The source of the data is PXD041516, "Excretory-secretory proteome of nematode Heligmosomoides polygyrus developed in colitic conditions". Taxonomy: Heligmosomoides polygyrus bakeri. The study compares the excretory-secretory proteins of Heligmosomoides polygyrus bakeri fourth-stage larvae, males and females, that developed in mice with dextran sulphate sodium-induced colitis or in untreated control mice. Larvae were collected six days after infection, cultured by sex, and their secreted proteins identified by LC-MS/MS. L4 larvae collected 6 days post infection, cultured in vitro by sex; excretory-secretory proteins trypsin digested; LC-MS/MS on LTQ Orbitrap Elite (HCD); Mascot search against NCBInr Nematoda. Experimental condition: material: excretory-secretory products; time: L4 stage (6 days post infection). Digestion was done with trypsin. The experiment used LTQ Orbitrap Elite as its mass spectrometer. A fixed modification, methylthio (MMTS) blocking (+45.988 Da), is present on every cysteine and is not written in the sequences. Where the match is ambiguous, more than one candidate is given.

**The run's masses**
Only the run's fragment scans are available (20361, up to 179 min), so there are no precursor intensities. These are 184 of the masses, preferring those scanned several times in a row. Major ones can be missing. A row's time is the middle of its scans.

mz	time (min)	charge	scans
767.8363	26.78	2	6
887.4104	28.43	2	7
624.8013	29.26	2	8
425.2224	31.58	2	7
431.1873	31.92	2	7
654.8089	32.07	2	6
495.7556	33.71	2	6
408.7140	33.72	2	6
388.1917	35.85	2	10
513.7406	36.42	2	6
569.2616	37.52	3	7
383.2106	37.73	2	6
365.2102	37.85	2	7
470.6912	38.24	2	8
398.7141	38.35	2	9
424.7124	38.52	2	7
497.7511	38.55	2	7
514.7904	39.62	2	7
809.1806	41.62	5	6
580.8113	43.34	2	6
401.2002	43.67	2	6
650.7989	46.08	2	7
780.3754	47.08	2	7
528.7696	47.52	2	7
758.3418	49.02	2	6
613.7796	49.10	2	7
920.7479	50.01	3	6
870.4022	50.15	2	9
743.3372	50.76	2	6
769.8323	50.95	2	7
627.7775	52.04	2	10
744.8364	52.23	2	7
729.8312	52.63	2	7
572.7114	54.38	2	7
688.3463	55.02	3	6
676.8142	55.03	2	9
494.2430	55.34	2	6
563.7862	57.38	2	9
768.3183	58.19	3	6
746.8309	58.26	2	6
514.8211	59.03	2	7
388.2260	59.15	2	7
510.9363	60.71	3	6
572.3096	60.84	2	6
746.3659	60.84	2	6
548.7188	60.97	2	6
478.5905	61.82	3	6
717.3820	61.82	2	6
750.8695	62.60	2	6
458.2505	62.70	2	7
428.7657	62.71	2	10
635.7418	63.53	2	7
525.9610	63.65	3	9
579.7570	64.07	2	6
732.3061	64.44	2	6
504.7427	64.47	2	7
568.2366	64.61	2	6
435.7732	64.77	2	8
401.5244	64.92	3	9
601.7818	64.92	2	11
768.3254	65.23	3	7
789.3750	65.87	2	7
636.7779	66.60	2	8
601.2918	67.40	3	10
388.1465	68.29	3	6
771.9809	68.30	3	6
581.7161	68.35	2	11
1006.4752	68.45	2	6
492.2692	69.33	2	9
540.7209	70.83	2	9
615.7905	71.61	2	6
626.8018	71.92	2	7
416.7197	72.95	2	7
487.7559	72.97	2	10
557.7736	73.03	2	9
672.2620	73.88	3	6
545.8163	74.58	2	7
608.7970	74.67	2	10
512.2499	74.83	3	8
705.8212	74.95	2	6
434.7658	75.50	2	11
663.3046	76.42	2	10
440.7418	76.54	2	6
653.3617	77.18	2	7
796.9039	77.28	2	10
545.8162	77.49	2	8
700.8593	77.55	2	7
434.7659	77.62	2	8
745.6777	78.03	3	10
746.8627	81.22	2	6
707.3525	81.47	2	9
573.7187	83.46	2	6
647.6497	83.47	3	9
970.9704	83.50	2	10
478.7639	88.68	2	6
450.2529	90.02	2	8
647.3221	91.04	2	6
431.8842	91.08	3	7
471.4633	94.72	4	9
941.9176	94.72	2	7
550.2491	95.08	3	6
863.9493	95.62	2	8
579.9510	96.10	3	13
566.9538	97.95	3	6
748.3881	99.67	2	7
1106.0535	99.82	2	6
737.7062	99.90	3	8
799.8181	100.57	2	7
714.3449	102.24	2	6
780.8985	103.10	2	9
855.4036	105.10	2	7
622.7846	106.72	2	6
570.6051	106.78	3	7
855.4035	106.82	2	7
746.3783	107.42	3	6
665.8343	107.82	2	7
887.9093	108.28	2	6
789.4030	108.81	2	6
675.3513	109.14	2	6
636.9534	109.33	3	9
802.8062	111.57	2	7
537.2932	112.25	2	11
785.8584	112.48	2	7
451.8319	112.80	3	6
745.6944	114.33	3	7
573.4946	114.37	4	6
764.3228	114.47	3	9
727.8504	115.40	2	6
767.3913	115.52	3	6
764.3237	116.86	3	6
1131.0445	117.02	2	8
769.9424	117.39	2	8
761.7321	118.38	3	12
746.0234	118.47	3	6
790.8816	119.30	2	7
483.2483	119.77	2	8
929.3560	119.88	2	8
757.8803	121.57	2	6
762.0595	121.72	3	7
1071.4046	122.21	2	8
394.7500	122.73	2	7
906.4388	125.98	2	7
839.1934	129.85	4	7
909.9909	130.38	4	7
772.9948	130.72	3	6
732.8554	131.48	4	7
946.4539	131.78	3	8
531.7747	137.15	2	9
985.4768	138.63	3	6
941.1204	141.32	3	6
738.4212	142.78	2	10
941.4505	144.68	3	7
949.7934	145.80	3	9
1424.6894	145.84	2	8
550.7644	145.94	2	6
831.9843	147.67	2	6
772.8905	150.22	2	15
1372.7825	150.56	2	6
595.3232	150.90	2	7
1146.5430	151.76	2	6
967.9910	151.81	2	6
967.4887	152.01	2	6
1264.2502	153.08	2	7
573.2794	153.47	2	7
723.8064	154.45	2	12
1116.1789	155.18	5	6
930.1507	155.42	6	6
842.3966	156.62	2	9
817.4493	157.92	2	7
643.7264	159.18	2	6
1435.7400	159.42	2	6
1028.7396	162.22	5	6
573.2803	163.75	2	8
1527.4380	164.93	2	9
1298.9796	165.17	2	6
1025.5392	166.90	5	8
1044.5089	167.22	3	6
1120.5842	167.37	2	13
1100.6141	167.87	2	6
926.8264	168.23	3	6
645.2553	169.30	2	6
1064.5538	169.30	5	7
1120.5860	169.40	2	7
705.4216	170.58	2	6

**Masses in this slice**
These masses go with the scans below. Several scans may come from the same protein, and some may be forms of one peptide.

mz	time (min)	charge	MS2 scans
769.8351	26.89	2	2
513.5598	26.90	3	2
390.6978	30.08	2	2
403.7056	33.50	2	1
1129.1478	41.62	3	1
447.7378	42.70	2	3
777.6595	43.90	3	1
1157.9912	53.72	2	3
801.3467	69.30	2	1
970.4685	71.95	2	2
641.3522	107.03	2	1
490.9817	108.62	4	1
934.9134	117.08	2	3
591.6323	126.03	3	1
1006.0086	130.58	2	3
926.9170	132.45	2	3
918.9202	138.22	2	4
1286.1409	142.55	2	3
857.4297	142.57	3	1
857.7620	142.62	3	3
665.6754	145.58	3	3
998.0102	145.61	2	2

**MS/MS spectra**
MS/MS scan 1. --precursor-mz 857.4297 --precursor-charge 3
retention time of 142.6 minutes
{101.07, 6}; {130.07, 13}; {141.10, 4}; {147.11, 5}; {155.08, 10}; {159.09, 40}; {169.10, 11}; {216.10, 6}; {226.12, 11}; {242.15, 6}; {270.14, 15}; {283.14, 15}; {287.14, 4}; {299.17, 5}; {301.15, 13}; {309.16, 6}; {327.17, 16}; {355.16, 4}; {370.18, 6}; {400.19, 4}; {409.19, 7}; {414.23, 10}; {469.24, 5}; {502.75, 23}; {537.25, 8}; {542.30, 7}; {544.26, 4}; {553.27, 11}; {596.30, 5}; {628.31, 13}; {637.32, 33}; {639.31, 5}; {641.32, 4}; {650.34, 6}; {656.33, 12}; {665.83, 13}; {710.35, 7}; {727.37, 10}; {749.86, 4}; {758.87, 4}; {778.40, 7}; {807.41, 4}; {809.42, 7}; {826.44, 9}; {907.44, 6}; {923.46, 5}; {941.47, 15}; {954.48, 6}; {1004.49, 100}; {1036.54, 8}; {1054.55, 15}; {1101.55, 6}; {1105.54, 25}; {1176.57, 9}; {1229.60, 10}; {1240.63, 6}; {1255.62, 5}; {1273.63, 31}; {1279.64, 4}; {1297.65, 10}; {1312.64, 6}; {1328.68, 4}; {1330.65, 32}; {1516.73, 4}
Suggested sequence: ATQLQNAVDLWGPATPEQLQCLK (confident, 99%)
Protein: Lysozyme-1 (lys-1, G3C8W1)
Peaks accounted for:
  101.07 imm. Q
  141.10 int PA-CO
  147.11 y1
  155.08 b2-H2O
  159.09 imm. W
  169.10 int PA
  226.12 int GPA
  242.15 int QL
  270.14 int PAT
  283.14 b3-H2O
  301.15 b3
  327.17 int GPAT
  355.16 int PEQ
  409.19 y3
  414.23 b4
  502.75 y8²⁺
  537.25 y4
  542.30 b5
  544.26 y9-H2O²⁺
  553.27 y9²⁺
  596.30 int PEQLQ
  628.31 y11-H2O²⁺
  637.32 y11²⁺
  639.31 b6-NH3
  650.34 y5
  665.83 y12²⁺
  710.35 b7-NH3
  727.37 b7
  749.86 y13-H2O²⁺
  758.87 y13²⁺
  778.40 y6
  809.42 b8-NH3
  826.44 b8
  907.44 y7
  923.46 b9-H2O
  941.47 b9
  1004.49 y8
  1036.54 b10-H2O
  1054.55 b10
  1105.54 y9
  1176.57 y10
  1240.63 b11
  1255.62 y11-H2O
  1273.63 y11
  1279.64 b12-H2O
  1297.65 b12
  1312.64 y12-H2O
  1330.65 y12
  1516.73 y13

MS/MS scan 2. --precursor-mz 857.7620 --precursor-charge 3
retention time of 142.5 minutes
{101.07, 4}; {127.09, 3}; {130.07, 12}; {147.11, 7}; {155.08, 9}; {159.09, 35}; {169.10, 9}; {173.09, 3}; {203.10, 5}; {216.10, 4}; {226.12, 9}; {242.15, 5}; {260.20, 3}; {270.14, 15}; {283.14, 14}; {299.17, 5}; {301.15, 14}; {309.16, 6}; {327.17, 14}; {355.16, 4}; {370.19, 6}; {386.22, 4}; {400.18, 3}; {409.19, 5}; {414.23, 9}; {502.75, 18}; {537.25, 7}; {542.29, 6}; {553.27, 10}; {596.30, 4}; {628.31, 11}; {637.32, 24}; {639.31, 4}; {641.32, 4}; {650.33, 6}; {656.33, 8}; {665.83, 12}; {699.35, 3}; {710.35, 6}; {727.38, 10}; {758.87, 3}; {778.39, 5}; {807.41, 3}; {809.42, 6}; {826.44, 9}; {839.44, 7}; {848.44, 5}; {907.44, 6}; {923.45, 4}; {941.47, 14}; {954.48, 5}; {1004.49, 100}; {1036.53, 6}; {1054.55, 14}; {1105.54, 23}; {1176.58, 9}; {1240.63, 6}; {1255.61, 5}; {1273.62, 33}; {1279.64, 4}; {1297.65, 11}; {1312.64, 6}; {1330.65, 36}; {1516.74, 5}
Suggested sequence: ATQLQNAVDLWGPATPEQLQCLK with an M+1 precursor (confident, 99%)
Protein: Lysozyme-1 (lys-1, G3C8W1)
Peaks accounted for:
  101.07 imm. Q
  147.11 y1
  155.08 b2-H2O
  159.09 imm. W
  169.10 int PA
  173.09 b2
  226.12 int GPA
  242.15 int QL
  260.20 y2
  270.14 int PAT
  283.14 b3-H2O
  301.15 b3
  327.17 int GPAT
  355.16 int PEQ
  400.18 int NAVD
  409.19 y3
  414.23 b4
  502.75 y8²⁺
  537.25 y4
  542.29 b5
  553.27 y9²⁺
  596.30 int PEQLQ
  628.31 y11-H2O²⁺
  637.32 y11²⁺
  639.31 b6-NH3
  650.33 y5
  656.33 b6
  665.83 y12²⁺
  710.35 b7-NH3
  727.38 b7
  758.87 y13²⁺
  778.39 y6
  809.42 b8-NH3
  826.44 b8
  907.44 y7
  923.45 b9-H2O
  941.47 b9
  1004.49 y8
  1054.55 b10
  1105.54 y9
  1176.58 y10
  1240.63 b11
  1255.61 y11-H2O
  1273.62 y11
  1279.64 b12-H2O
  1297.65 b12
  1312.64 y12-H2O
  1330.65 y12
  1516.74 y13

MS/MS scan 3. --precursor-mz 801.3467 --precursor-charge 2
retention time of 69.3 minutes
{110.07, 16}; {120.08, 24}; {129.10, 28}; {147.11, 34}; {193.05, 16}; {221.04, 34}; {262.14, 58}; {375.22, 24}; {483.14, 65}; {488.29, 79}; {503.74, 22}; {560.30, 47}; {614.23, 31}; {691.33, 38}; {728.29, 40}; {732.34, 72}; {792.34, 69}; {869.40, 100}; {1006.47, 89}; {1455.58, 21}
Suggested sequence: CAFDIHHGDGQLDK (confident, 99%)
Protein: Lysozyme-1 (lys-1, G3C8W1)
Peaks accounted for:
  110.07 imm. H
  120.08 imm. F
  129.10 y1-H2O
  147.11 y1
  193.05 a2
  221.04 b2
  262.14 y2
  375.22 y3
  483.14 b4
  503.74 y9²⁺
  560.30 y5
  614.23 b11²⁺
  691.33 y12²⁺
  728.29 b13²⁺
  792.34 precursor-H2O²⁺
  869.40 y8
  1006.47 y9
  1455.58 b13

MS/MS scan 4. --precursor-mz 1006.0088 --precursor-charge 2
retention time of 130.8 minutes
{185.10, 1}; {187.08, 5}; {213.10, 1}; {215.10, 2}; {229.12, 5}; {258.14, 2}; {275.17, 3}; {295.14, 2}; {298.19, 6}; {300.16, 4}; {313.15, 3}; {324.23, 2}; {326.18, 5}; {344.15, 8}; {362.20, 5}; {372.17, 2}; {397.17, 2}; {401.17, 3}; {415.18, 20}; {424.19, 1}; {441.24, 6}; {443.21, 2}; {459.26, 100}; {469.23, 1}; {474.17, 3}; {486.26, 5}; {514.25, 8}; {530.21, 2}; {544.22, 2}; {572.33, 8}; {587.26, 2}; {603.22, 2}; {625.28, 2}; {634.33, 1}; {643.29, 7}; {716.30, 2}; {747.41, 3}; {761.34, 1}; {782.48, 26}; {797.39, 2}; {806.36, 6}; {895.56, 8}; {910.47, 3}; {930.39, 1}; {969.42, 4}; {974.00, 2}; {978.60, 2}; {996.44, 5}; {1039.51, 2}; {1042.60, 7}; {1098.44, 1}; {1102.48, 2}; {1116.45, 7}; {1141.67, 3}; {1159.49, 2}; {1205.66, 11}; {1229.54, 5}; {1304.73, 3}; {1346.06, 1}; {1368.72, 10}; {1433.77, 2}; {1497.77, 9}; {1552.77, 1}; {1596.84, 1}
Suggested sequence: ADLDVEYYM(ox)LPLIPSQK (confident, 99%)
Protein: Lysozyme-1 (lys-1, G3C8W1)
Peaks accounted for:
  215.10 int DV
  229.12 int DL
  258.14 y2-NH3
  275.17 y2
  300.16 b3
  313.15 int PSQ
  324.23 int LPL
  362.20 y3
  397.17 b4-H2O
  415.18 b4
  424.19 int YM(ox)L
  441.24 y4-H2O
  443.21 int DLDV
  459.26 y4
  474.17 int YYM(ox)
  486.26 a5
  514.25 b5
  587.26 int YYM(ox)L
  625.28 b6-H2O
  643.29 b6
  782.48 y7
  806.36 b7
  895.56 y8
  969.42 b8
  974.00 precursor-CH4SO²⁺
  978.60 y9-CH4SO
  1042.60 y9
  1098.44 b9-H2O
  1116.45 b9
  1141.67 y10-CH4SO
  1205.66 y10
  1229.54 b10
  1304.73 y11-CH4SO
  1368.72 y11
  1433.77 y12-CH4SO
  1497.77 y12
  1552.77 b13
  1596.84 y13

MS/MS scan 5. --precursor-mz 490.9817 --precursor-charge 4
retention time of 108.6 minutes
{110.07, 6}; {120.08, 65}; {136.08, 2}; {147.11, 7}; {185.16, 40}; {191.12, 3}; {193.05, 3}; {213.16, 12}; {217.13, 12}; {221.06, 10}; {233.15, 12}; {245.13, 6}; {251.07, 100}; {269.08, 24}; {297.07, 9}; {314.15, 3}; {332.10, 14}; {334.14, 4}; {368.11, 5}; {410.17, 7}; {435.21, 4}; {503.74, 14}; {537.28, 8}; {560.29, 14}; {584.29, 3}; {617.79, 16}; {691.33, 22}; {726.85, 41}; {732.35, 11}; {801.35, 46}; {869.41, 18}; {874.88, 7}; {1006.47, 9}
Relative to scan 3, this peptide measures about 359.22 Da heavier. Recurring here: scan 3's y1, y8, y9, y9²⁺ and y12²⁺.
Suggested sequence: VIFCAFDIHHGDGQLDK (confident, 99%)
Protein: Lysozyme-1 (lys-1, G3C8W1)
Peaks accounted for:
  110.07 imm. H
  120.08 imm. F
  147.11 y1
  185.16 a2
  213.16 b2
  269.08 int FC-CO
  297.07 int FC
  334.14 int AFD
  368.11 int FCA
  435.21 y8²⁺
  503.74 y9²⁺
  560.29 y10²⁺
  617.79 y11²⁺
  691.33 y12²⁺
  726.85 y13²⁺
  732.35 y7
  801.35 y14²⁺
  869.41 y8
  874.88 y15²⁺
  1006.47 y9

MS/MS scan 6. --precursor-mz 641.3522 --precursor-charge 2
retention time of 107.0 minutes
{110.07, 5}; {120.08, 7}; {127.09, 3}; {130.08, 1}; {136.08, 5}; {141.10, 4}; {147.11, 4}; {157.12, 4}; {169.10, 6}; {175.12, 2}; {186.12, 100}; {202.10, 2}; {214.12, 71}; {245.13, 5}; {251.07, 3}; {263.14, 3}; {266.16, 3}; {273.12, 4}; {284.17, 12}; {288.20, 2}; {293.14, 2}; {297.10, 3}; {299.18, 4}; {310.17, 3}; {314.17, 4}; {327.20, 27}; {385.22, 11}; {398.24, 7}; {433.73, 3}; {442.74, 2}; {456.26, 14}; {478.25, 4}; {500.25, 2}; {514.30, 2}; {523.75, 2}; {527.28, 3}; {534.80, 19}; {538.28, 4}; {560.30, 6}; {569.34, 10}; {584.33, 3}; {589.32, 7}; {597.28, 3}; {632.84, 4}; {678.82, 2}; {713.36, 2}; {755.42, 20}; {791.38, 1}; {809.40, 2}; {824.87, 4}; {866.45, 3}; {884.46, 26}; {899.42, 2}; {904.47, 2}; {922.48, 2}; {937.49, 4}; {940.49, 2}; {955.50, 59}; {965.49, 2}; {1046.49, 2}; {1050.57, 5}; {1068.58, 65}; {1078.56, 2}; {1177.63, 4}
Suggested sequence: NVLAEWLATHK (confident, 99%)
Protein: phosphoglycerate mutase (2,3-diphosphoglycerate-independent) (HPBE_LOCUS16338, A0A183G4B0)
Peaks accounted for:
  110.07 imm. H
  147.11 y1
  186.12 a2
  214.12 b2
  266.16 y2-H2O
  284.17 y2
  314.17 int LAE
  327.20 b3
  385.22 y3
  398.24 b4
  433.73 y7-H2O²⁺
  442.74 y7²⁺
  456.26 y4
  478.25 y8²⁺
  500.25 int LAEW
  527.28 b5
  534.80 y9²⁺
  569.34 y5
  584.33 y10²⁺
  632.84 precursor-NH3²⁺
  713.36 b6
  755.42 y6
  866.45 y7-H2O
  884.46 y7
  937.49 y8-H2O
  955.50 y8
  1050.57 y9-H2O
  1068.58 y9

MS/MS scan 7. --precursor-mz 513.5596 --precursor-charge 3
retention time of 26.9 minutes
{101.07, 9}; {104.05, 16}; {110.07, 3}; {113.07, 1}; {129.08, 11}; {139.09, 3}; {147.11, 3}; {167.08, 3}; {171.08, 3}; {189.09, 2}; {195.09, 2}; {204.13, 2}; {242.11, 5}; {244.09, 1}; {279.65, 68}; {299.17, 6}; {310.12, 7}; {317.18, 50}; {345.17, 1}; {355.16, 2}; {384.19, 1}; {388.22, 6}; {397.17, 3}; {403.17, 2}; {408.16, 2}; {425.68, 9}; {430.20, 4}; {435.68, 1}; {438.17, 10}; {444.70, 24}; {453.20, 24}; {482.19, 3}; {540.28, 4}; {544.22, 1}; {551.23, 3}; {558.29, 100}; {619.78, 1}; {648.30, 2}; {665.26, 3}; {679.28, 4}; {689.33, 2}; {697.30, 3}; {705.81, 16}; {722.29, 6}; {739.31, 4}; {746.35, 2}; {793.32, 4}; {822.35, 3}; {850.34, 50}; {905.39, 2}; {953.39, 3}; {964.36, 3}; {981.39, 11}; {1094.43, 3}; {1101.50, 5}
Suggested sequence: GADGHP(ox)GANGMP(ox)GAP(ox)GK (leaning, 70%)
Protein: Col_cuticle_N domain-containing protein (HPBE_LOCUS7894, A0A183FL14), if the peptide is right
Peaks accounted for:
  101.07 a2
  104.05 imm. M
  110.07 imm. H
  147.11 y1
  171.08 int P(ox)G
  195.09 int GH
  204.13 y2
  242.11 int P(ox)GA
  244.09 b3
  279.65 y6²⁺
  299.17 y3-H2O
  310.12 int DGH
  317.18 y3
  345.17 y7²⁺
  355.16 int P(ox)GAP(ox)
  388.22 y4
  397.17 b9²⁺
  425.68 b10²⁺
  438.17 b5
  482.19 b11-H2O²⁺
  544.22 int P(ox)GANGM
  558.29 y6
  619.78 y13²⁺
  648.30 y14²⁺
  679.28 b8
  689.33 y7
  697.30 y15-NH3²⁺
  705.81 y15²⁺
  746.35 y8
  793.32 b9
  822.35 a10
  850.34 b10
  953.39 a11
  964.36 b11-NH3
  981.39 b11
  1094.43 b12
  1101.50 y12

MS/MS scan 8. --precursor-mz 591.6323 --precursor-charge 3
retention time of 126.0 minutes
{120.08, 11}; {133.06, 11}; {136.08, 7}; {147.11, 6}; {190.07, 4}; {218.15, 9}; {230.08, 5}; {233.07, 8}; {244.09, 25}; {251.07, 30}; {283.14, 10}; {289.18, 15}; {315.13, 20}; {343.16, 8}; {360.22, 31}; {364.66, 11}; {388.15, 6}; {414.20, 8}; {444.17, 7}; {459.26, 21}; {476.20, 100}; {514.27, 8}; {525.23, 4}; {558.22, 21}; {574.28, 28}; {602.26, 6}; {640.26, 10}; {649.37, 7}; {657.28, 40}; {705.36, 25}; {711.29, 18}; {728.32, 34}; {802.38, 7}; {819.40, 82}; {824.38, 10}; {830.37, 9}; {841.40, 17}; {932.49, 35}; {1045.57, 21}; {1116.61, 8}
Suggested sequence: DQAENVALINDMVAAAK (confident, 99%)
Protein: Lysozyme-1 (lys-1, G3C8W1)
Peaks accounted for:
  218.15 y2
  230.08 int ND
  244.09 b2
  315.13 b3
  343.16 int ENV
  414.20 int AENV
  444.17 b4
  558.22 b5
  640.26 b6-NH3
  657.28 b6
  705.36 y7
  711.29 b7-NH3
  728.32 b7
  802.38 y8-NH3
  819.40 y8
  824.38 b8-NH3
  841.40 b8
  932.49 y9
  1045.57 y10
  1116.61 y11

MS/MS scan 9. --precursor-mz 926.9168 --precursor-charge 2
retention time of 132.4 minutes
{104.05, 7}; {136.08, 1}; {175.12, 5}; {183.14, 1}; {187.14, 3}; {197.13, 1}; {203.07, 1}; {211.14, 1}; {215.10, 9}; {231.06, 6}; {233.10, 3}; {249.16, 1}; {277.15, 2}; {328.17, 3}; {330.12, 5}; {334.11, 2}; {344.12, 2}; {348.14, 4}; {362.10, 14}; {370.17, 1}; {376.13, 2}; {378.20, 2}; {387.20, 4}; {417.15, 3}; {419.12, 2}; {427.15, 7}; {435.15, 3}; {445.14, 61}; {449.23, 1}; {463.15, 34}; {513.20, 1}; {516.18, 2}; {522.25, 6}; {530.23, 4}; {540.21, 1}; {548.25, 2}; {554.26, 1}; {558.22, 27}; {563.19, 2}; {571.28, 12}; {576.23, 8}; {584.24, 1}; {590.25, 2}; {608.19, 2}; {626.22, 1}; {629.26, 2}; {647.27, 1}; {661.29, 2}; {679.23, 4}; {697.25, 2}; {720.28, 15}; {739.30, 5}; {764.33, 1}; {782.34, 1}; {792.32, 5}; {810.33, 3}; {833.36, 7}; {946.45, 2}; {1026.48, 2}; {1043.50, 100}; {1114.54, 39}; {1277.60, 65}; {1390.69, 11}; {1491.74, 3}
Suggested sequence: DDMTIYAPILCP(ox)APDR (leaning, 75%)
Protein: Col_cuticle_N domain-containing protein (HPBE_LOCUS7894, A0A183FL14), if the peptide is right
Peaks accounted for:
  104.05 imm. M
  136.08 imm. Y
  175.12 y1
  203.07 a2
  211.14 int PI
  231.06 b2
  233.10 int MT
  249.16 int IY-CO
  277.15 int IY
  334.11 a3
  362.10 b3
  370.17 y3-NH3
  378.20 int TIY
  387.20 y3
  435.15 a4
  445.14 b4-H2O
  463.15 b4
  522.25 y9²⁺
  554.26 y5-NH3
  558.22 b5-H2O
  571.28 y5
  576.23 b5
  720.28 y6
  739.30 b6
  782.34 a7
  792.32 b7-H2O
  810.33 b7
  833.36 y7
  946.45 y8
  1026.48 y9-NH3
  1043.50 y9
  1114.54 y10
  1277.60 y11
  1390.69 y12
  1491.74 y13

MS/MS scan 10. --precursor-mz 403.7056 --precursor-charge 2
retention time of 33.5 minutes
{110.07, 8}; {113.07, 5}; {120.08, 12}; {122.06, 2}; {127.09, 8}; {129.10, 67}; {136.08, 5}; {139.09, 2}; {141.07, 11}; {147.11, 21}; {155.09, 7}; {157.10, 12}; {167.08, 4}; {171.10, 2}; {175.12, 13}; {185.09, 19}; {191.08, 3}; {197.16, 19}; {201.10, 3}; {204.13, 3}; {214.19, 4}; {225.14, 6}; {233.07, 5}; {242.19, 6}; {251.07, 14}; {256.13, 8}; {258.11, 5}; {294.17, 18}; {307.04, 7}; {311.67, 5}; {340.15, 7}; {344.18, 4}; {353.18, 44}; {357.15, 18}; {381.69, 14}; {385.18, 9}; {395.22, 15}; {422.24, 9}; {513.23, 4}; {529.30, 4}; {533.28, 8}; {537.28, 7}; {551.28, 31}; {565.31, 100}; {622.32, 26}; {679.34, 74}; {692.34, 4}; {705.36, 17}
Suggested sequence: (+26)-TGAEQFK (leaning, 75%)
Protein: Lysozyme-1 (lys-1, G3C8W1), if the peptide is right
Peaks accounted for:
  120.08 imm. F
  147.11 y1
  157.10 a2
  167.08 b2-H2O
  185.09 b2
  256.13 b3
  258.11 int GAE
  311.67 y5²⁺
  385.18 b4
  422.24 y3
  513.23 b5
  533.28 y4-H2O
  551.28 y4
  622.32 y5
  679.34 y6

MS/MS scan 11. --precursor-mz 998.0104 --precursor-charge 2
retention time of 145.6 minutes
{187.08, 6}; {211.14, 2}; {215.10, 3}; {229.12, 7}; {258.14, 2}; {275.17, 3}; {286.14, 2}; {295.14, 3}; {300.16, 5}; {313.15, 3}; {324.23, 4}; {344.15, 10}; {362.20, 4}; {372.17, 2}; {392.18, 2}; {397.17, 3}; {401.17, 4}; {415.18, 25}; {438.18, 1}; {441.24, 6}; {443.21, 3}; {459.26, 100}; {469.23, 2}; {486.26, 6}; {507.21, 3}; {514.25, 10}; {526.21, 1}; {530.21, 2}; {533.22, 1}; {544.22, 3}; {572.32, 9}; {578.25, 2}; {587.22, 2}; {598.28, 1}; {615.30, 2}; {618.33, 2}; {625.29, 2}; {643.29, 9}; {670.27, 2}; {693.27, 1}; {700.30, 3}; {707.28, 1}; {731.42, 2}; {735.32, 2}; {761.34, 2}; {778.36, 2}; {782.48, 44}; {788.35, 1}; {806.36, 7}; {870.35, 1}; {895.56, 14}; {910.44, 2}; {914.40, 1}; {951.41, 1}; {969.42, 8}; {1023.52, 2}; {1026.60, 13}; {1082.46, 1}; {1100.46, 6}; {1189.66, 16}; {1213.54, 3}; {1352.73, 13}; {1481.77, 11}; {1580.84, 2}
Compared with scan 4, this peptide measures about 16.00 Da lighter. The peaks in common include that scan's b6, b7, b8, y2, y3, y4, y7 and y8. Moved by the same mass: that scan's b9 to 1100.46, b10 to 1213.54, y9 to 1026.60, y10 to 1189.66, y11 to 1352.73.
Suggested sequence: ADLDVEYYMLPLIPSQK (confident, 99%)
Protein: Lysozyme-1 (lys-1, G3C8W1)
Peaks accounted for:
  211.14 int LP
  215.10 int DV
  229.12 int DL
  258.14 y2-NH3
  275.17 y2
  295.14 int PSQ-H2O
  300.16 b3
  313.15 int PSQ
  324.23 int LPL
  344.15 int DLD
  362.20 y3
  392.18 int VEY
  397.17 b4-H2O
  415.18 b4
  441.24 y4-H2O
  443.21 int DLDV
  459.26 y4
  486.26 a5
  507.21 int DVEY
  514.25 b5
  587.22 int EYYM
  615.30 a6
  625.29 b6-H2O
  643.29 b6
  778.36 a7
  782.48 y7
  788.35 b7-H2O
  806.36 b7
  895.56 y8
  951.41 b8-H2O
  969.42 b8
  1026.60 y9
  1082.46 b9-H2O
  1100.46 b9
  1189.66 y10
  1213.54 b10
  1352.73 y11
  1481.77 y12
  1580.84 y13

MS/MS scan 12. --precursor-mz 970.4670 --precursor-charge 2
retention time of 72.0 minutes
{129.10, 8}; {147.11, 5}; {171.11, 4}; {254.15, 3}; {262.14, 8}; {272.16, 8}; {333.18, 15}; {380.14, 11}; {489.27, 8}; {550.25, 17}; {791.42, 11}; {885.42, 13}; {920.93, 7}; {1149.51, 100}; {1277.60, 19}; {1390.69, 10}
Suggested sequence: VATYDLKPEMSSEGVADK (confident, 99%)
Protein: phosphoglycerate mutase (2,3-diphosphoglycerate-independent) (HPBE_LOCUS16338, A0A183G4B0)
Peaks accounted for:
  129.10 y1-H2O
  147.11 y1
  171.11 b2
  254.15 b3-H2O
  262.14 y2
  272.16 b3
  333.18 y3
  380.14 int TYD
  489.27 y5
  550.25 b5
  791.42 b7
  885.42 y16²⁺
  920.93 y17²⁺
  1149.51 y11
  1277.60 y12
  1390.69 y13

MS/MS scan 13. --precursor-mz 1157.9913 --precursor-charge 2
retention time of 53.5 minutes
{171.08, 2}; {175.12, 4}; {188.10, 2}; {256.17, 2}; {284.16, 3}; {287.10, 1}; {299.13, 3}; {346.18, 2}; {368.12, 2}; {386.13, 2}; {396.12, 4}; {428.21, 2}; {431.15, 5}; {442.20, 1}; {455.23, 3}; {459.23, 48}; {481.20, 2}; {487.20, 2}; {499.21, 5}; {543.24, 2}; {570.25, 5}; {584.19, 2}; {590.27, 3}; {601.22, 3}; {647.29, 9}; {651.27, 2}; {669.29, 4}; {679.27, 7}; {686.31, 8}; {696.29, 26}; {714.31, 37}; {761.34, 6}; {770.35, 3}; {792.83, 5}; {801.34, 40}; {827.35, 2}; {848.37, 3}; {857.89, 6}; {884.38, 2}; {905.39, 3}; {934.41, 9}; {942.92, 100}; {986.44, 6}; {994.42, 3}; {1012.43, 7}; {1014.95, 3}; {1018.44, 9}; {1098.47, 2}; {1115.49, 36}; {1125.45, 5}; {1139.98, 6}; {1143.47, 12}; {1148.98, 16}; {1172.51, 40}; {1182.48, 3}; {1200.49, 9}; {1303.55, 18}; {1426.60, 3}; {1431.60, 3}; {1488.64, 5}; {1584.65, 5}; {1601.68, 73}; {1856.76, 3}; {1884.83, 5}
Suggested sequence: GNDGSP(ox)GLP(ox)GQMGPP(ox)GSNGMP(ox)GNR (leaning, 75%)
Protein: Col_cuticle_N domain-containing protein (HPBE_LOCUS7894, A0A183FL14), if the peptide is right
Peaks accounted for:
  171.08 int P(ox)G
  175.12 y1
  284.16 int P(ox)GL
  287.10 b3
  346.18 y3
  431.15 b5
  442.20 y4-NH3
  459.23 y4
  487.20 int P(ox)GQMG
  590.27 y5
  601.22 b7
  647.29 y6
  686.31 a8
  696.29 b8-H2O
  714.31 b8
  761.34 y7
  792.83 y16-NH3²⁺
  801.34 y16²⁺
  827.35 b9
  848.37 y8
  857.89 y17²⁺
  884.38 b10
  905.39 y9
  934.41 y19-NH3²⁺
  942.92 y19²⁺
  986.44 y20²⁺
  994.42 b11-H2O
  1012.43 b11
  1014.95 y21²⁺
  1018.44 y10
  1098.47 y11-NH3
  1115.49 y11
  1125.45 b12-H2O
  1143.47 b12
  1148.98 precursor-H2O²⁺
  1172.51 y12
  1182.48 b13-H2O
  1200.49 b13
  1303.55 y13
  1431.60 y14
  1488.64 y15
  1584.65 y16-NH3
  1601.68 y16
  1856.76 b20
  1884.83 y19

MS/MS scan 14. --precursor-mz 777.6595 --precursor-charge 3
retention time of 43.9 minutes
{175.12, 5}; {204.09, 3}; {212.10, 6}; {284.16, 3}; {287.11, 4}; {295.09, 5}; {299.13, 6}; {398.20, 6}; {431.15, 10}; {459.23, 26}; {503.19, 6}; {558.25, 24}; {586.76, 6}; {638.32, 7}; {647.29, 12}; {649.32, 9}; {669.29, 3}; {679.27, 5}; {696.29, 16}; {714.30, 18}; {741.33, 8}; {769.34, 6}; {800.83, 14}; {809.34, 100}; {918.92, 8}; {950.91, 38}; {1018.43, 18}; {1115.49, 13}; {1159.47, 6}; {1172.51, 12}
Suggested sequence: GNDGSP(ox)GLP(ox)GQM(ox)GPP(ox)GSNGMP(ox)GNR (doubtful, 35%)
Protein: Col_cuticle_N domain-containing protein (HPBE_LOCUS7894, A0A183FL14), if the peptide is right
Peaks accounted for:
  175.12 y1
  284.16 int P(ox)GL
  431.15 b5
  459.23 y4
  503.19 int P(ox)GQM(ox)G
  558.25 y11²⁺
  586.76 y12²⁺
  647.29 y6
  696.29 b8-H2O
  714.30 b8
  800.83 y16-NH3²⁺
  809.34 y16²⁺
  918.92 y19-CH4SO²⁺
  950.91 y19²⁺
  1018.43 y10
  1115.49 y11
  1159.47 b12
  1172.51 y12

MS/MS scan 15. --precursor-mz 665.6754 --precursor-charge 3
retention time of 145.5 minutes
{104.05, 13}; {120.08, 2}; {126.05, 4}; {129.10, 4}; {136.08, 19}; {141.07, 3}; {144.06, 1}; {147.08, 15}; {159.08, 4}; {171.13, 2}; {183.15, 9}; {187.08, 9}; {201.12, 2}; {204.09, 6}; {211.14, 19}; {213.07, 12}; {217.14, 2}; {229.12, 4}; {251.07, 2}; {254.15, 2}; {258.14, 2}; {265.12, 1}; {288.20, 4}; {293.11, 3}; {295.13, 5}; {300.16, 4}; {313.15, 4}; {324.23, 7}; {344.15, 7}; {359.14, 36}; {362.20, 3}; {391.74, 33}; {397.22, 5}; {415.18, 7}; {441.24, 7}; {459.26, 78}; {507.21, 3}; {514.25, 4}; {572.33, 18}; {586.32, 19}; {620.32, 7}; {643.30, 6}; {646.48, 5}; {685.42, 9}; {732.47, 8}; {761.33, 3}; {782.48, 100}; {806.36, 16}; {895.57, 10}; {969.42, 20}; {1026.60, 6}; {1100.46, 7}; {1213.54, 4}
Same neutral mass as scan 11, at another charge and at about the same time. Shared peaks include scan 11's b8, b9, b10, y3, y4, y7, y8 and y9.
Suggested sequence: ADLDVEYYMLPLIPSQK (confident, 99%)
Protein: Lysozyme-1 (lys-1, G3C8W1)
Peaks accounted for:
  104.05 imm. M
  129.10 y1-H2O
  136.08 imm. Y
  159.08 a2
  201.12 int DL-CO
  229.12 int DL
  258.14 y2-NH3
  265.12 int EY-CO
  293.11 int EY
  313.15 int PSQ
  324.23 int LPL
  344.15 int DLD
  362.20 y3
  391.74 y7²⁺
  415.18 b4
  441.24 y4-H2O
  459.26 y4
  507.21 int DVEY
  514.25 b5
  572.33 y5
  643.30 b6
  685.42 y6
  782.48 y7
  806.36 b7
  895.57 y8
  969.42 b8
  1026.60 y9
  1100.46 b9
  1213.54 b10

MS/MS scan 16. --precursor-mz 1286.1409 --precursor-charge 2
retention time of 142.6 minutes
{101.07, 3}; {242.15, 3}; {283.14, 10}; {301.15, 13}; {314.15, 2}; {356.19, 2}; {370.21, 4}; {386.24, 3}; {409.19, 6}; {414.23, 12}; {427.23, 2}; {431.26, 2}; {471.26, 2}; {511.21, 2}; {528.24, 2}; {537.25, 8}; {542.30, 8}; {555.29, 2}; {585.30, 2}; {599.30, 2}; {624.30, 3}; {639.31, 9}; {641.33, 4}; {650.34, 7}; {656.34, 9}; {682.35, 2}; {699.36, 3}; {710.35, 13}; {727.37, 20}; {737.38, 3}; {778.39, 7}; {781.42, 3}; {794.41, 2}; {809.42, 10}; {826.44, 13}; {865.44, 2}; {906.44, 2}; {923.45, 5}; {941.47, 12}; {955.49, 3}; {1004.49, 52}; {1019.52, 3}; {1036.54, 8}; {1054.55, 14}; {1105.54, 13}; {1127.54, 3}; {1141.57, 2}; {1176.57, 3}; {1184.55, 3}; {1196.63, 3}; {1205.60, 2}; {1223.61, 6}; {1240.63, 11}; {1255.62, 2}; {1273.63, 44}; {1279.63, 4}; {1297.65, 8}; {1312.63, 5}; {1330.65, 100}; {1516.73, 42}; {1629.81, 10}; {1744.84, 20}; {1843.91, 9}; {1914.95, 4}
Suggested sequence: ATQLQNAVDLWGPATPEQLQCLK with an M+1 precursor (confident, 99%)
Protein: Lysozyme-1 (lys-1, G3C8W1)
Peaks accounted for:
  101.07 imm. Q
  283.14 b3-H2O
  301.15 b3
  314.15 int QNA
  356.19 int LQN
  370.21 int QLQ
  386.24 a4
  409.19 y3
  414.23 b4
  427.23 int LQNA
  471.26 int TQLQ
  537.25 y4
  542.30 b5
  624.30 int PATPEQ
  639.31 b6-NH3
  650.34 y5
  656.34 b6
  710.35 b7-NH3
  727.37 b7
  778.39 y6
  809.42 b8-NH3
  826.44 b8
  923.45 b9-H2O
  941.47 b9
  1004.49 y8
  1036.54 b10-H2O
  1054.55 b10
  1105.54 y9
  1176.57 y10
  1223.61 b11-NH3
  1240.63 b11
  1255.62 y11-H2O
  1273.63 y11
  1279.63 b12-H2O
  1297.65 b12
  1312.63 y12-H2O
  1330.65 y12
  1516.73 y13
  1629.81 y14
  1744.84 y15
  1843.91 y16
  1914.95 y17

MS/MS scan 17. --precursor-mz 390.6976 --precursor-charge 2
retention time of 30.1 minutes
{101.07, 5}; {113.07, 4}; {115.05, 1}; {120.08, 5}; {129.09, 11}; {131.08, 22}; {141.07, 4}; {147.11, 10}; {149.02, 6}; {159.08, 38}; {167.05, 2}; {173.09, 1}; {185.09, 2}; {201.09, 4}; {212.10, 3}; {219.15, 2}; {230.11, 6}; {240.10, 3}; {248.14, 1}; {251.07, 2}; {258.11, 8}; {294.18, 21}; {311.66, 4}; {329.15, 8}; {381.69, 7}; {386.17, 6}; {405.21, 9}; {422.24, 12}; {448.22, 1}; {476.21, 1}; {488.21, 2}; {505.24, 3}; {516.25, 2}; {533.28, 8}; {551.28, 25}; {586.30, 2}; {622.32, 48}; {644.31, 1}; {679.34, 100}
Suggested sequence: TGAEQFK (confident, 99%)
Protein: Lysozyme-1 (lys-1, G3C8W1)
Peaks accounted for:
  101.07 imm. Q
  120.08 imm. F
  131.08 a2
  141.07 b2-H2O
  159.08 b2
  173.09 int AE-CO
  201.09 int AE
  212.10 b3-H2O
  230.11 b3
  258.11 int EQ
  294.18 y2
  311.66 y5²⁺
  329.15 int AEQ
  381.69 precursor-H2O²⁺
  386.17 int GAEQ
  405.21 y3-NH3
  422.24 y3
  476.21 int AEQF
  551.28 y4
  622.32 y5
  679.34 y6

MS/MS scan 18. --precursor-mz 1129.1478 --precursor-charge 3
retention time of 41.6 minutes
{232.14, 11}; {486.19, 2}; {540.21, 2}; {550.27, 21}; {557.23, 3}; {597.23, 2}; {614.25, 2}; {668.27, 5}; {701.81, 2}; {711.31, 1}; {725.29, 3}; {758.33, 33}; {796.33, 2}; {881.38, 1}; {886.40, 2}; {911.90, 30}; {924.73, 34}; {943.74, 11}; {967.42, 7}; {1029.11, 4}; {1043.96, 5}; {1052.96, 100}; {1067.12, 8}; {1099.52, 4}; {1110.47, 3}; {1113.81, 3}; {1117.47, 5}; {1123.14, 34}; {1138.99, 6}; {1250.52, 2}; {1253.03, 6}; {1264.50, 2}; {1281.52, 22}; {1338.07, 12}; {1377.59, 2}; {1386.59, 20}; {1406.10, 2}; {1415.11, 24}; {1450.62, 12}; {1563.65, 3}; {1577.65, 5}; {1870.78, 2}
Suggested sequence: GENGQAGPP(ox)GPMGDPGQP(ox)GHP(ox)GMDGRP(ox)GAP(ox)GQDGR (doubtful, 35%)
Protein: Col_cuticle_N domain-containing protein (HPBE_LOCUS7894, A0A183FL14), if the peptide is right
Peaks accounted for:
  232.14 y2
  486.19 b5
  540.21 b6-NH3
  550.27 y11²⁺
  557.23 b6
  597.23 b7-NH3
  614.25 b7
  701.81 y14²⁺
  711.31 b8
  758.33 y15²⁺
  881.38 b10
  886.40 y9
  911.90 y18²⁺
  967.42 y19-NH3²⁺
  1029.11 y32³⁺
  1043.96 y21-H2O²⁺
  1052.96 y21²⁺
  1067.12 y33³⁺
  1099.52 y11
  1110.47 y22²⁺
  1123.14 precursor-H2O³⁺
  1138.99 y23²⁺
  1250.52 b26²⁺
  1253.03 y25²⁺
  1264.50 b14-NH3
  1281.52 b14
  1338.07 y27²⁺
  1377.59 y28-H2O²⁺
  1386.59 y28²⁺
  1406.10 y29-H2O²⁺
  1415.11 y29²⁺
  1450.62 y30²⁺
  1563.65 b17
  1577.65 b33²⁺
  1870.78 b20

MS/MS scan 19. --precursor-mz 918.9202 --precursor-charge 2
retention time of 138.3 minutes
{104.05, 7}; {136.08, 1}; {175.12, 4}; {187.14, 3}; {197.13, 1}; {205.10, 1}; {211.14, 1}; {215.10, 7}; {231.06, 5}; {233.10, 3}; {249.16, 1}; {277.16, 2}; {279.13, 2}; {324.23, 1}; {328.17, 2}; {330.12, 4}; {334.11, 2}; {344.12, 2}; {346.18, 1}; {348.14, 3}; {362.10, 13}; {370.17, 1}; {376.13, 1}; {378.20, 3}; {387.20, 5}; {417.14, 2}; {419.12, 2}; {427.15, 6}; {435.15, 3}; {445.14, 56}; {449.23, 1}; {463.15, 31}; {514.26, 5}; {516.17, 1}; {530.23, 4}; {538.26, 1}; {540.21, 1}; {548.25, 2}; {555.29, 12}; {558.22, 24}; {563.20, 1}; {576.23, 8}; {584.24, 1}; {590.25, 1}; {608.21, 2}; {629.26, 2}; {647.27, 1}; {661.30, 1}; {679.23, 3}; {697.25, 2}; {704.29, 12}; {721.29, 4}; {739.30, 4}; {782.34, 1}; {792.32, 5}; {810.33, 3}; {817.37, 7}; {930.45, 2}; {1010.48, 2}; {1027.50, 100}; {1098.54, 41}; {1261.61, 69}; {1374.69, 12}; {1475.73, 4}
Suggested sequence: DDMTIYAPILCPAPDR (confident, 99%)
Protein: Col_cuticle_N domain-containing protein (HPBE_LOCUS7894, A0A183FL14)
Peaks accounted for:
  104.05 imm. M
  136.08 imm. Y
  175.12 y1
  211.14 int PI
  231.06 b2
  249.16 int IY-CO
  277.16 int IY
  324.23 int PIL
  328.17 int MTI-H2O
  334.11 a3
  346.18 int MTI
  362.10 b3
  370.17 y3-NH3
  378.20 int TIY
  387.20 y3
  435.15 a4
  445.14 b4-H2O
  463.15 b4
  514.26 y9²⁺
  538.26 y5-NH3
  555.29 y5
  558.22 b5-H2O
  576.23 b5
  704.29 y6
  721.29 b6-H2O
  739.30 b6
  782.34 a7
  792.32 b7-H2O
  810.33 b7
  817.37 y7
  930.45 y8
  1010.48 y9-NH3
  1027.50 y9
  1098.54 y10
  1261.61 y11
  1374.69 y12
  1475.73 y13

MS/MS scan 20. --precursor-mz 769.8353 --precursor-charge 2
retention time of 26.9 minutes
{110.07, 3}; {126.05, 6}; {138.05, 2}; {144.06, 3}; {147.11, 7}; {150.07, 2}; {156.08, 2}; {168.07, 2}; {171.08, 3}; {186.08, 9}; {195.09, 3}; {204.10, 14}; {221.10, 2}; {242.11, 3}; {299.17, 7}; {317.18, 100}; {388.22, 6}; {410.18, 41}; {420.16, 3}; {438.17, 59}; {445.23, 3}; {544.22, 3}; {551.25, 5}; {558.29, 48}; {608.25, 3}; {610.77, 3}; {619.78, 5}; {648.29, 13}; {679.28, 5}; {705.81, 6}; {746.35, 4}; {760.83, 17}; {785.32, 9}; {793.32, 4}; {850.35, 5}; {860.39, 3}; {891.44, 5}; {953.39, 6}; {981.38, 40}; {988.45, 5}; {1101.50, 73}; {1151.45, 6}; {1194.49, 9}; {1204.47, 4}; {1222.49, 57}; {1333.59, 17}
Suggested sequence: GADGHP(ox)GANGMP(ox)GAP(ox)GK (leaning, 75%)
Protein: Col_cuticle_N domain-containing protein (HPBE_LOCUS7894, A0A183FL14), if the peptide is right
Peaks accounted for:
  110.07 imm. H
  147.11 y1
  171.08 int P(ox)G
  195.09 int GH
  242.11 int P(ox)GA
  299.17 y3-H2O
  317.18 y3
  388.22 y4
  410.18 a5
  420.16 b5-H2O
  438.17 b5
  544.22 int P(ox)GANGM
  551.25 y12²⁺
  558.29 y6
  619.78 y13²⁺
  648.29 y14²⁺
  679.28 b8
  705.81 y15²⁺
  746.35 y8
  760.83 precursor-H2O²⁺
  793.32 b9
  850.35 b10
  860.39 y9
  953.39 a11
  981.38 b11
  988.45 y11
  1101.50 y12
  1151.45 b13
  1194.49 a14
  1204.47 b14-H2O
  1222.49 b14

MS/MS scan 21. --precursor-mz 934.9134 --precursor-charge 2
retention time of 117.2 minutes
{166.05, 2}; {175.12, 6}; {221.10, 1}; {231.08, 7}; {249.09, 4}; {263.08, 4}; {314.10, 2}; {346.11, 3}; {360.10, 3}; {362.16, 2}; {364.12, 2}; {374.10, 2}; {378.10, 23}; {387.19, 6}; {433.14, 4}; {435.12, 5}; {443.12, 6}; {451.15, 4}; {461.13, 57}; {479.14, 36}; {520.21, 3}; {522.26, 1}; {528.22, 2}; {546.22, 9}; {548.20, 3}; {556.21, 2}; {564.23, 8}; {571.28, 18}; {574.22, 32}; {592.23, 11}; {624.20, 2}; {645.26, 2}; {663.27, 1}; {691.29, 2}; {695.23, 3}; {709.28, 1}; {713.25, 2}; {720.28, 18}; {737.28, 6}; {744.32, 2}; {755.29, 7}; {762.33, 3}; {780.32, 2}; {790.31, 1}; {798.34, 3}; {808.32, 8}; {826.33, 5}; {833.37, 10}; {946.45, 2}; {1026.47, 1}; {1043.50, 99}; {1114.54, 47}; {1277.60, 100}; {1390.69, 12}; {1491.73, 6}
Suggested sequence: DDM(ox)TIYAPILCP(ox)APDR (leaning, 70%)
Protein: Col_cuticle_N domain-containing protein (HPBE_LOCUS7894, A0A183FL14), if the peptide is right
Peaks accounted for:
  175.12 y1
  221.10 int M(ox)T-CO
  249.09 int M(ox)T
  314.10 b3-CH4SO
  346.11 int DM(ox)T-H2O
  364.12 int DM(ox)T
  378.10 b3
  451.15 a4
  461.13 b4-H2O
  479.14 b4
  564.23 a5
  571.28 y5
  574.22 b5-H2O
  592.23 b5
  691.29 b6-CH4SO
  720.28 y6
  737.28 b6-H2O
  755.29 b6
  762.33 b7-CH4SO
  798.34 a7
  808.32 b7-H2O
  826.33 b7
  833.37 y7
  946.45 y8
  1026.47 y9-NH3
  1043.50 y9
  1114.54 y10
  1277.60 y11
  1390.69 y12
  1491.73 y13

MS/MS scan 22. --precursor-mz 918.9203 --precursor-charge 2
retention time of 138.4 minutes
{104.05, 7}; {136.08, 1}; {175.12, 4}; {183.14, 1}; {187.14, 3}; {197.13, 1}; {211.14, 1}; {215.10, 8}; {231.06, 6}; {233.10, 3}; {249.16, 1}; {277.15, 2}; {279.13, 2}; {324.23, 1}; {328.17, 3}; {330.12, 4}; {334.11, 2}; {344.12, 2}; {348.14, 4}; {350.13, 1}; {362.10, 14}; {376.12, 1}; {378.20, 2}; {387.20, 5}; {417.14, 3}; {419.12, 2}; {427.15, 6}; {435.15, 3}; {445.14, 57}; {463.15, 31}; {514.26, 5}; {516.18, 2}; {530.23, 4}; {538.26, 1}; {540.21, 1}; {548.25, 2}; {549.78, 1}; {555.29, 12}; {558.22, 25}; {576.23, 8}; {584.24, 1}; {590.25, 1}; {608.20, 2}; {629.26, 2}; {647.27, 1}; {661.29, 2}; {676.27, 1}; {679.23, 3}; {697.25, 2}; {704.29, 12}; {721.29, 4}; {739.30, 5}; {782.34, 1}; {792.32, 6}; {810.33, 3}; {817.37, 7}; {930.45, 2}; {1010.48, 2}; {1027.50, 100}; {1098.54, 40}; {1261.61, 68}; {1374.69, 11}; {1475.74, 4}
The same precursor as scan 19 and at about the same time. Shared peaks include scan 19's y7, y8, y9, y9²⁺, y10, y11, y12 and y13.
Suggested sequence: DDMTIYAPILCPAPDR (confident, 99%)
Protein: Col_cuticle_N domain-containing protein (HPBE_LOCUS7894, A0A183FL14)
Peaks accounted for:
  104.05 imm. M
  136.08 imm. Y
  175.12 y1
  211.14 int PI
  231.06 b2
  249.16 int IY-CO
  277.15 int IY
  324.23 int PIL
  334.11 a3
  362.10 b3
  378.20 int TIY
  387.20 y3
  435.15 a4
  445.14 b4-H2O
  463.15 b4
  514.26 y9²⁺
  538.26 y5-NH3
  549.78 y10²⁺
  555.29 y5
  558.22 b5-H2O
  576.23 b5
  704.29 y6
  721.29 b6-H2O
  739.30 b6
  782.34 a7
  792.32 b7-H2O
  810.33 b7
  817.37 y7
  930.45 y8
  1010.48 y9-NH3
  1027.50 y9
  1098.54 y10
  1261.61 y11
  1374.69 y12
  1475.74 y13

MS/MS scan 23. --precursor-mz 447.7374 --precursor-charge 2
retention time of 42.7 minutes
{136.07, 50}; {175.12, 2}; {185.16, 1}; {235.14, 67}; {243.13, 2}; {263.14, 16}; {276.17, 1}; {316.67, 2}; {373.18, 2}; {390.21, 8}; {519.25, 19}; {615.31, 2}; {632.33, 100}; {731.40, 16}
Suggested sequence: YVLENTR (confident, 99%)
Protein: Lysozyme-1 (lys-1, G3C8W1)
Peaks accounted for:
  136.07 imm. Y
  175.12 y1
  235.14 a2
  243.13 int LE
  263.14 b2
  276.17 y2
  316.67 y5²⁺
  373.18 y3-NH3
  390.21 y3
  519.25 y4
  615.31 y5-NH3
  632.33 y5
  731.40 y6

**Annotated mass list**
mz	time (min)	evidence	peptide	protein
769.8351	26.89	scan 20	GADGHP(ox)GANGMP(ox)GAP(ox)GK (uncertain)	Col_cuticle_N domain-containing protein (A0A183FL14), if the peptide is right
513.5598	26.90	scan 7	GADGHP(ox)GANGMP(ox)GAP(ox)GK (uncertain)	Col_cuticle_N domain-containing protein (A0A183FL14), if the peptide is right
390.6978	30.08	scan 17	TGAEQFK	lys-1
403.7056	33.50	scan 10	(+26)-TGAEQFK (uncertain)	lys-1, if the peptide is right
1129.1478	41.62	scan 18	GENGQAGPP(ox)GPMGDPGQP(ox)GHP(ox)GMDGRP(ox)GAP(ox)GQDGR (only a guess)	Col_cuticle_N domain-containing protein (A0A183FL14), if the peptide is right
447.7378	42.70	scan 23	YVLENTR	lys-1
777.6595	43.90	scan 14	GNDGSP(ox)GLP(ox)GQM(ox)GPP(ox)GSNGMP(ox)GNR (only a guess)	Col_cuticle_N domain-containing protein (A0A183FL14), if the peptide is right
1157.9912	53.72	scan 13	GNDGSP(ox)GLP(ox)GQMGPP(ox)GSNGMP(ox)GNR (uncertain)	Col_cuticle_N domain-containing protein (A0A183FL14), if the peptide is right
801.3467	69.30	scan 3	CAFDIHHGDGQLDK	lys-1
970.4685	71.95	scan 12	VATYDLKPEMSSEGVADK	phosphoglycerate mutase (2,3-diphosphoglycerate-independent) (A0A183G4B0)
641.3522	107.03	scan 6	NVLAEWLATHK	phosphoglycerate mutase (2,3-diphosphoglycerate-independent) (A0A183G4B0)
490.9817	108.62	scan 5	VIFCAFDIHHGDGQLDK	lys-1
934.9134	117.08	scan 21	DDM(ox)TIYAPILCP(ox)APDR (uncertain)	Col_cuticle_N domain-containing protein (A0A183FL14), if the peptide is right
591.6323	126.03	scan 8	DQAENVALINDMVAAAK	lys-1
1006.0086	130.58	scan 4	ADLDVEYYM(ox)LPLIPSQK	lys-1
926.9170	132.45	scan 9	DDMTIYAPILCP(ox)APDR (uncertain)	Col_cuticle_N domain-containing protein (A0A183FL14), if the peptide is right
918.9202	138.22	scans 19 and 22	DDMTIYAPILCPAPDR	Col_cuticle_N domain-containing protein (A0A183FL14)
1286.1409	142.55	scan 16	ATQLQNAVDLWGPATPEQLQCLK with an M+1 precursor	lys-1
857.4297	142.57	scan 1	ATQLQNAVDLWGPATPEQLQCLK	lys-1
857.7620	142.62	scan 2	ATQLQNAVDLWGPATPEQLQCLK with an M+1 precursor	lys-1
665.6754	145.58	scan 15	ADLDVEYYMLPLIPSQK	lys-1
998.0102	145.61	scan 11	ADLDVEYYMLPLIPSQK	lys-1

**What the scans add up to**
- Scans 1, 2, 3, 4, 5, 8, 11, 15, 16, 17 and 23: 7 peptides of Lysozyme-1 (lys-1, G3C8W1). These scans cover residues 23-45, 52-75, 80-103 and 132-148 of its 233 residues. Scan 10 may belong here too.
- Scans 6 and 12: 2 peptides of phosphoglycerate mutase (2,3-diphosphoglycerate-independent) (HPBE_LOCUS16338, A0A183G4B0). These scans cover residues 147-157 and 197-214 of its 348 residues.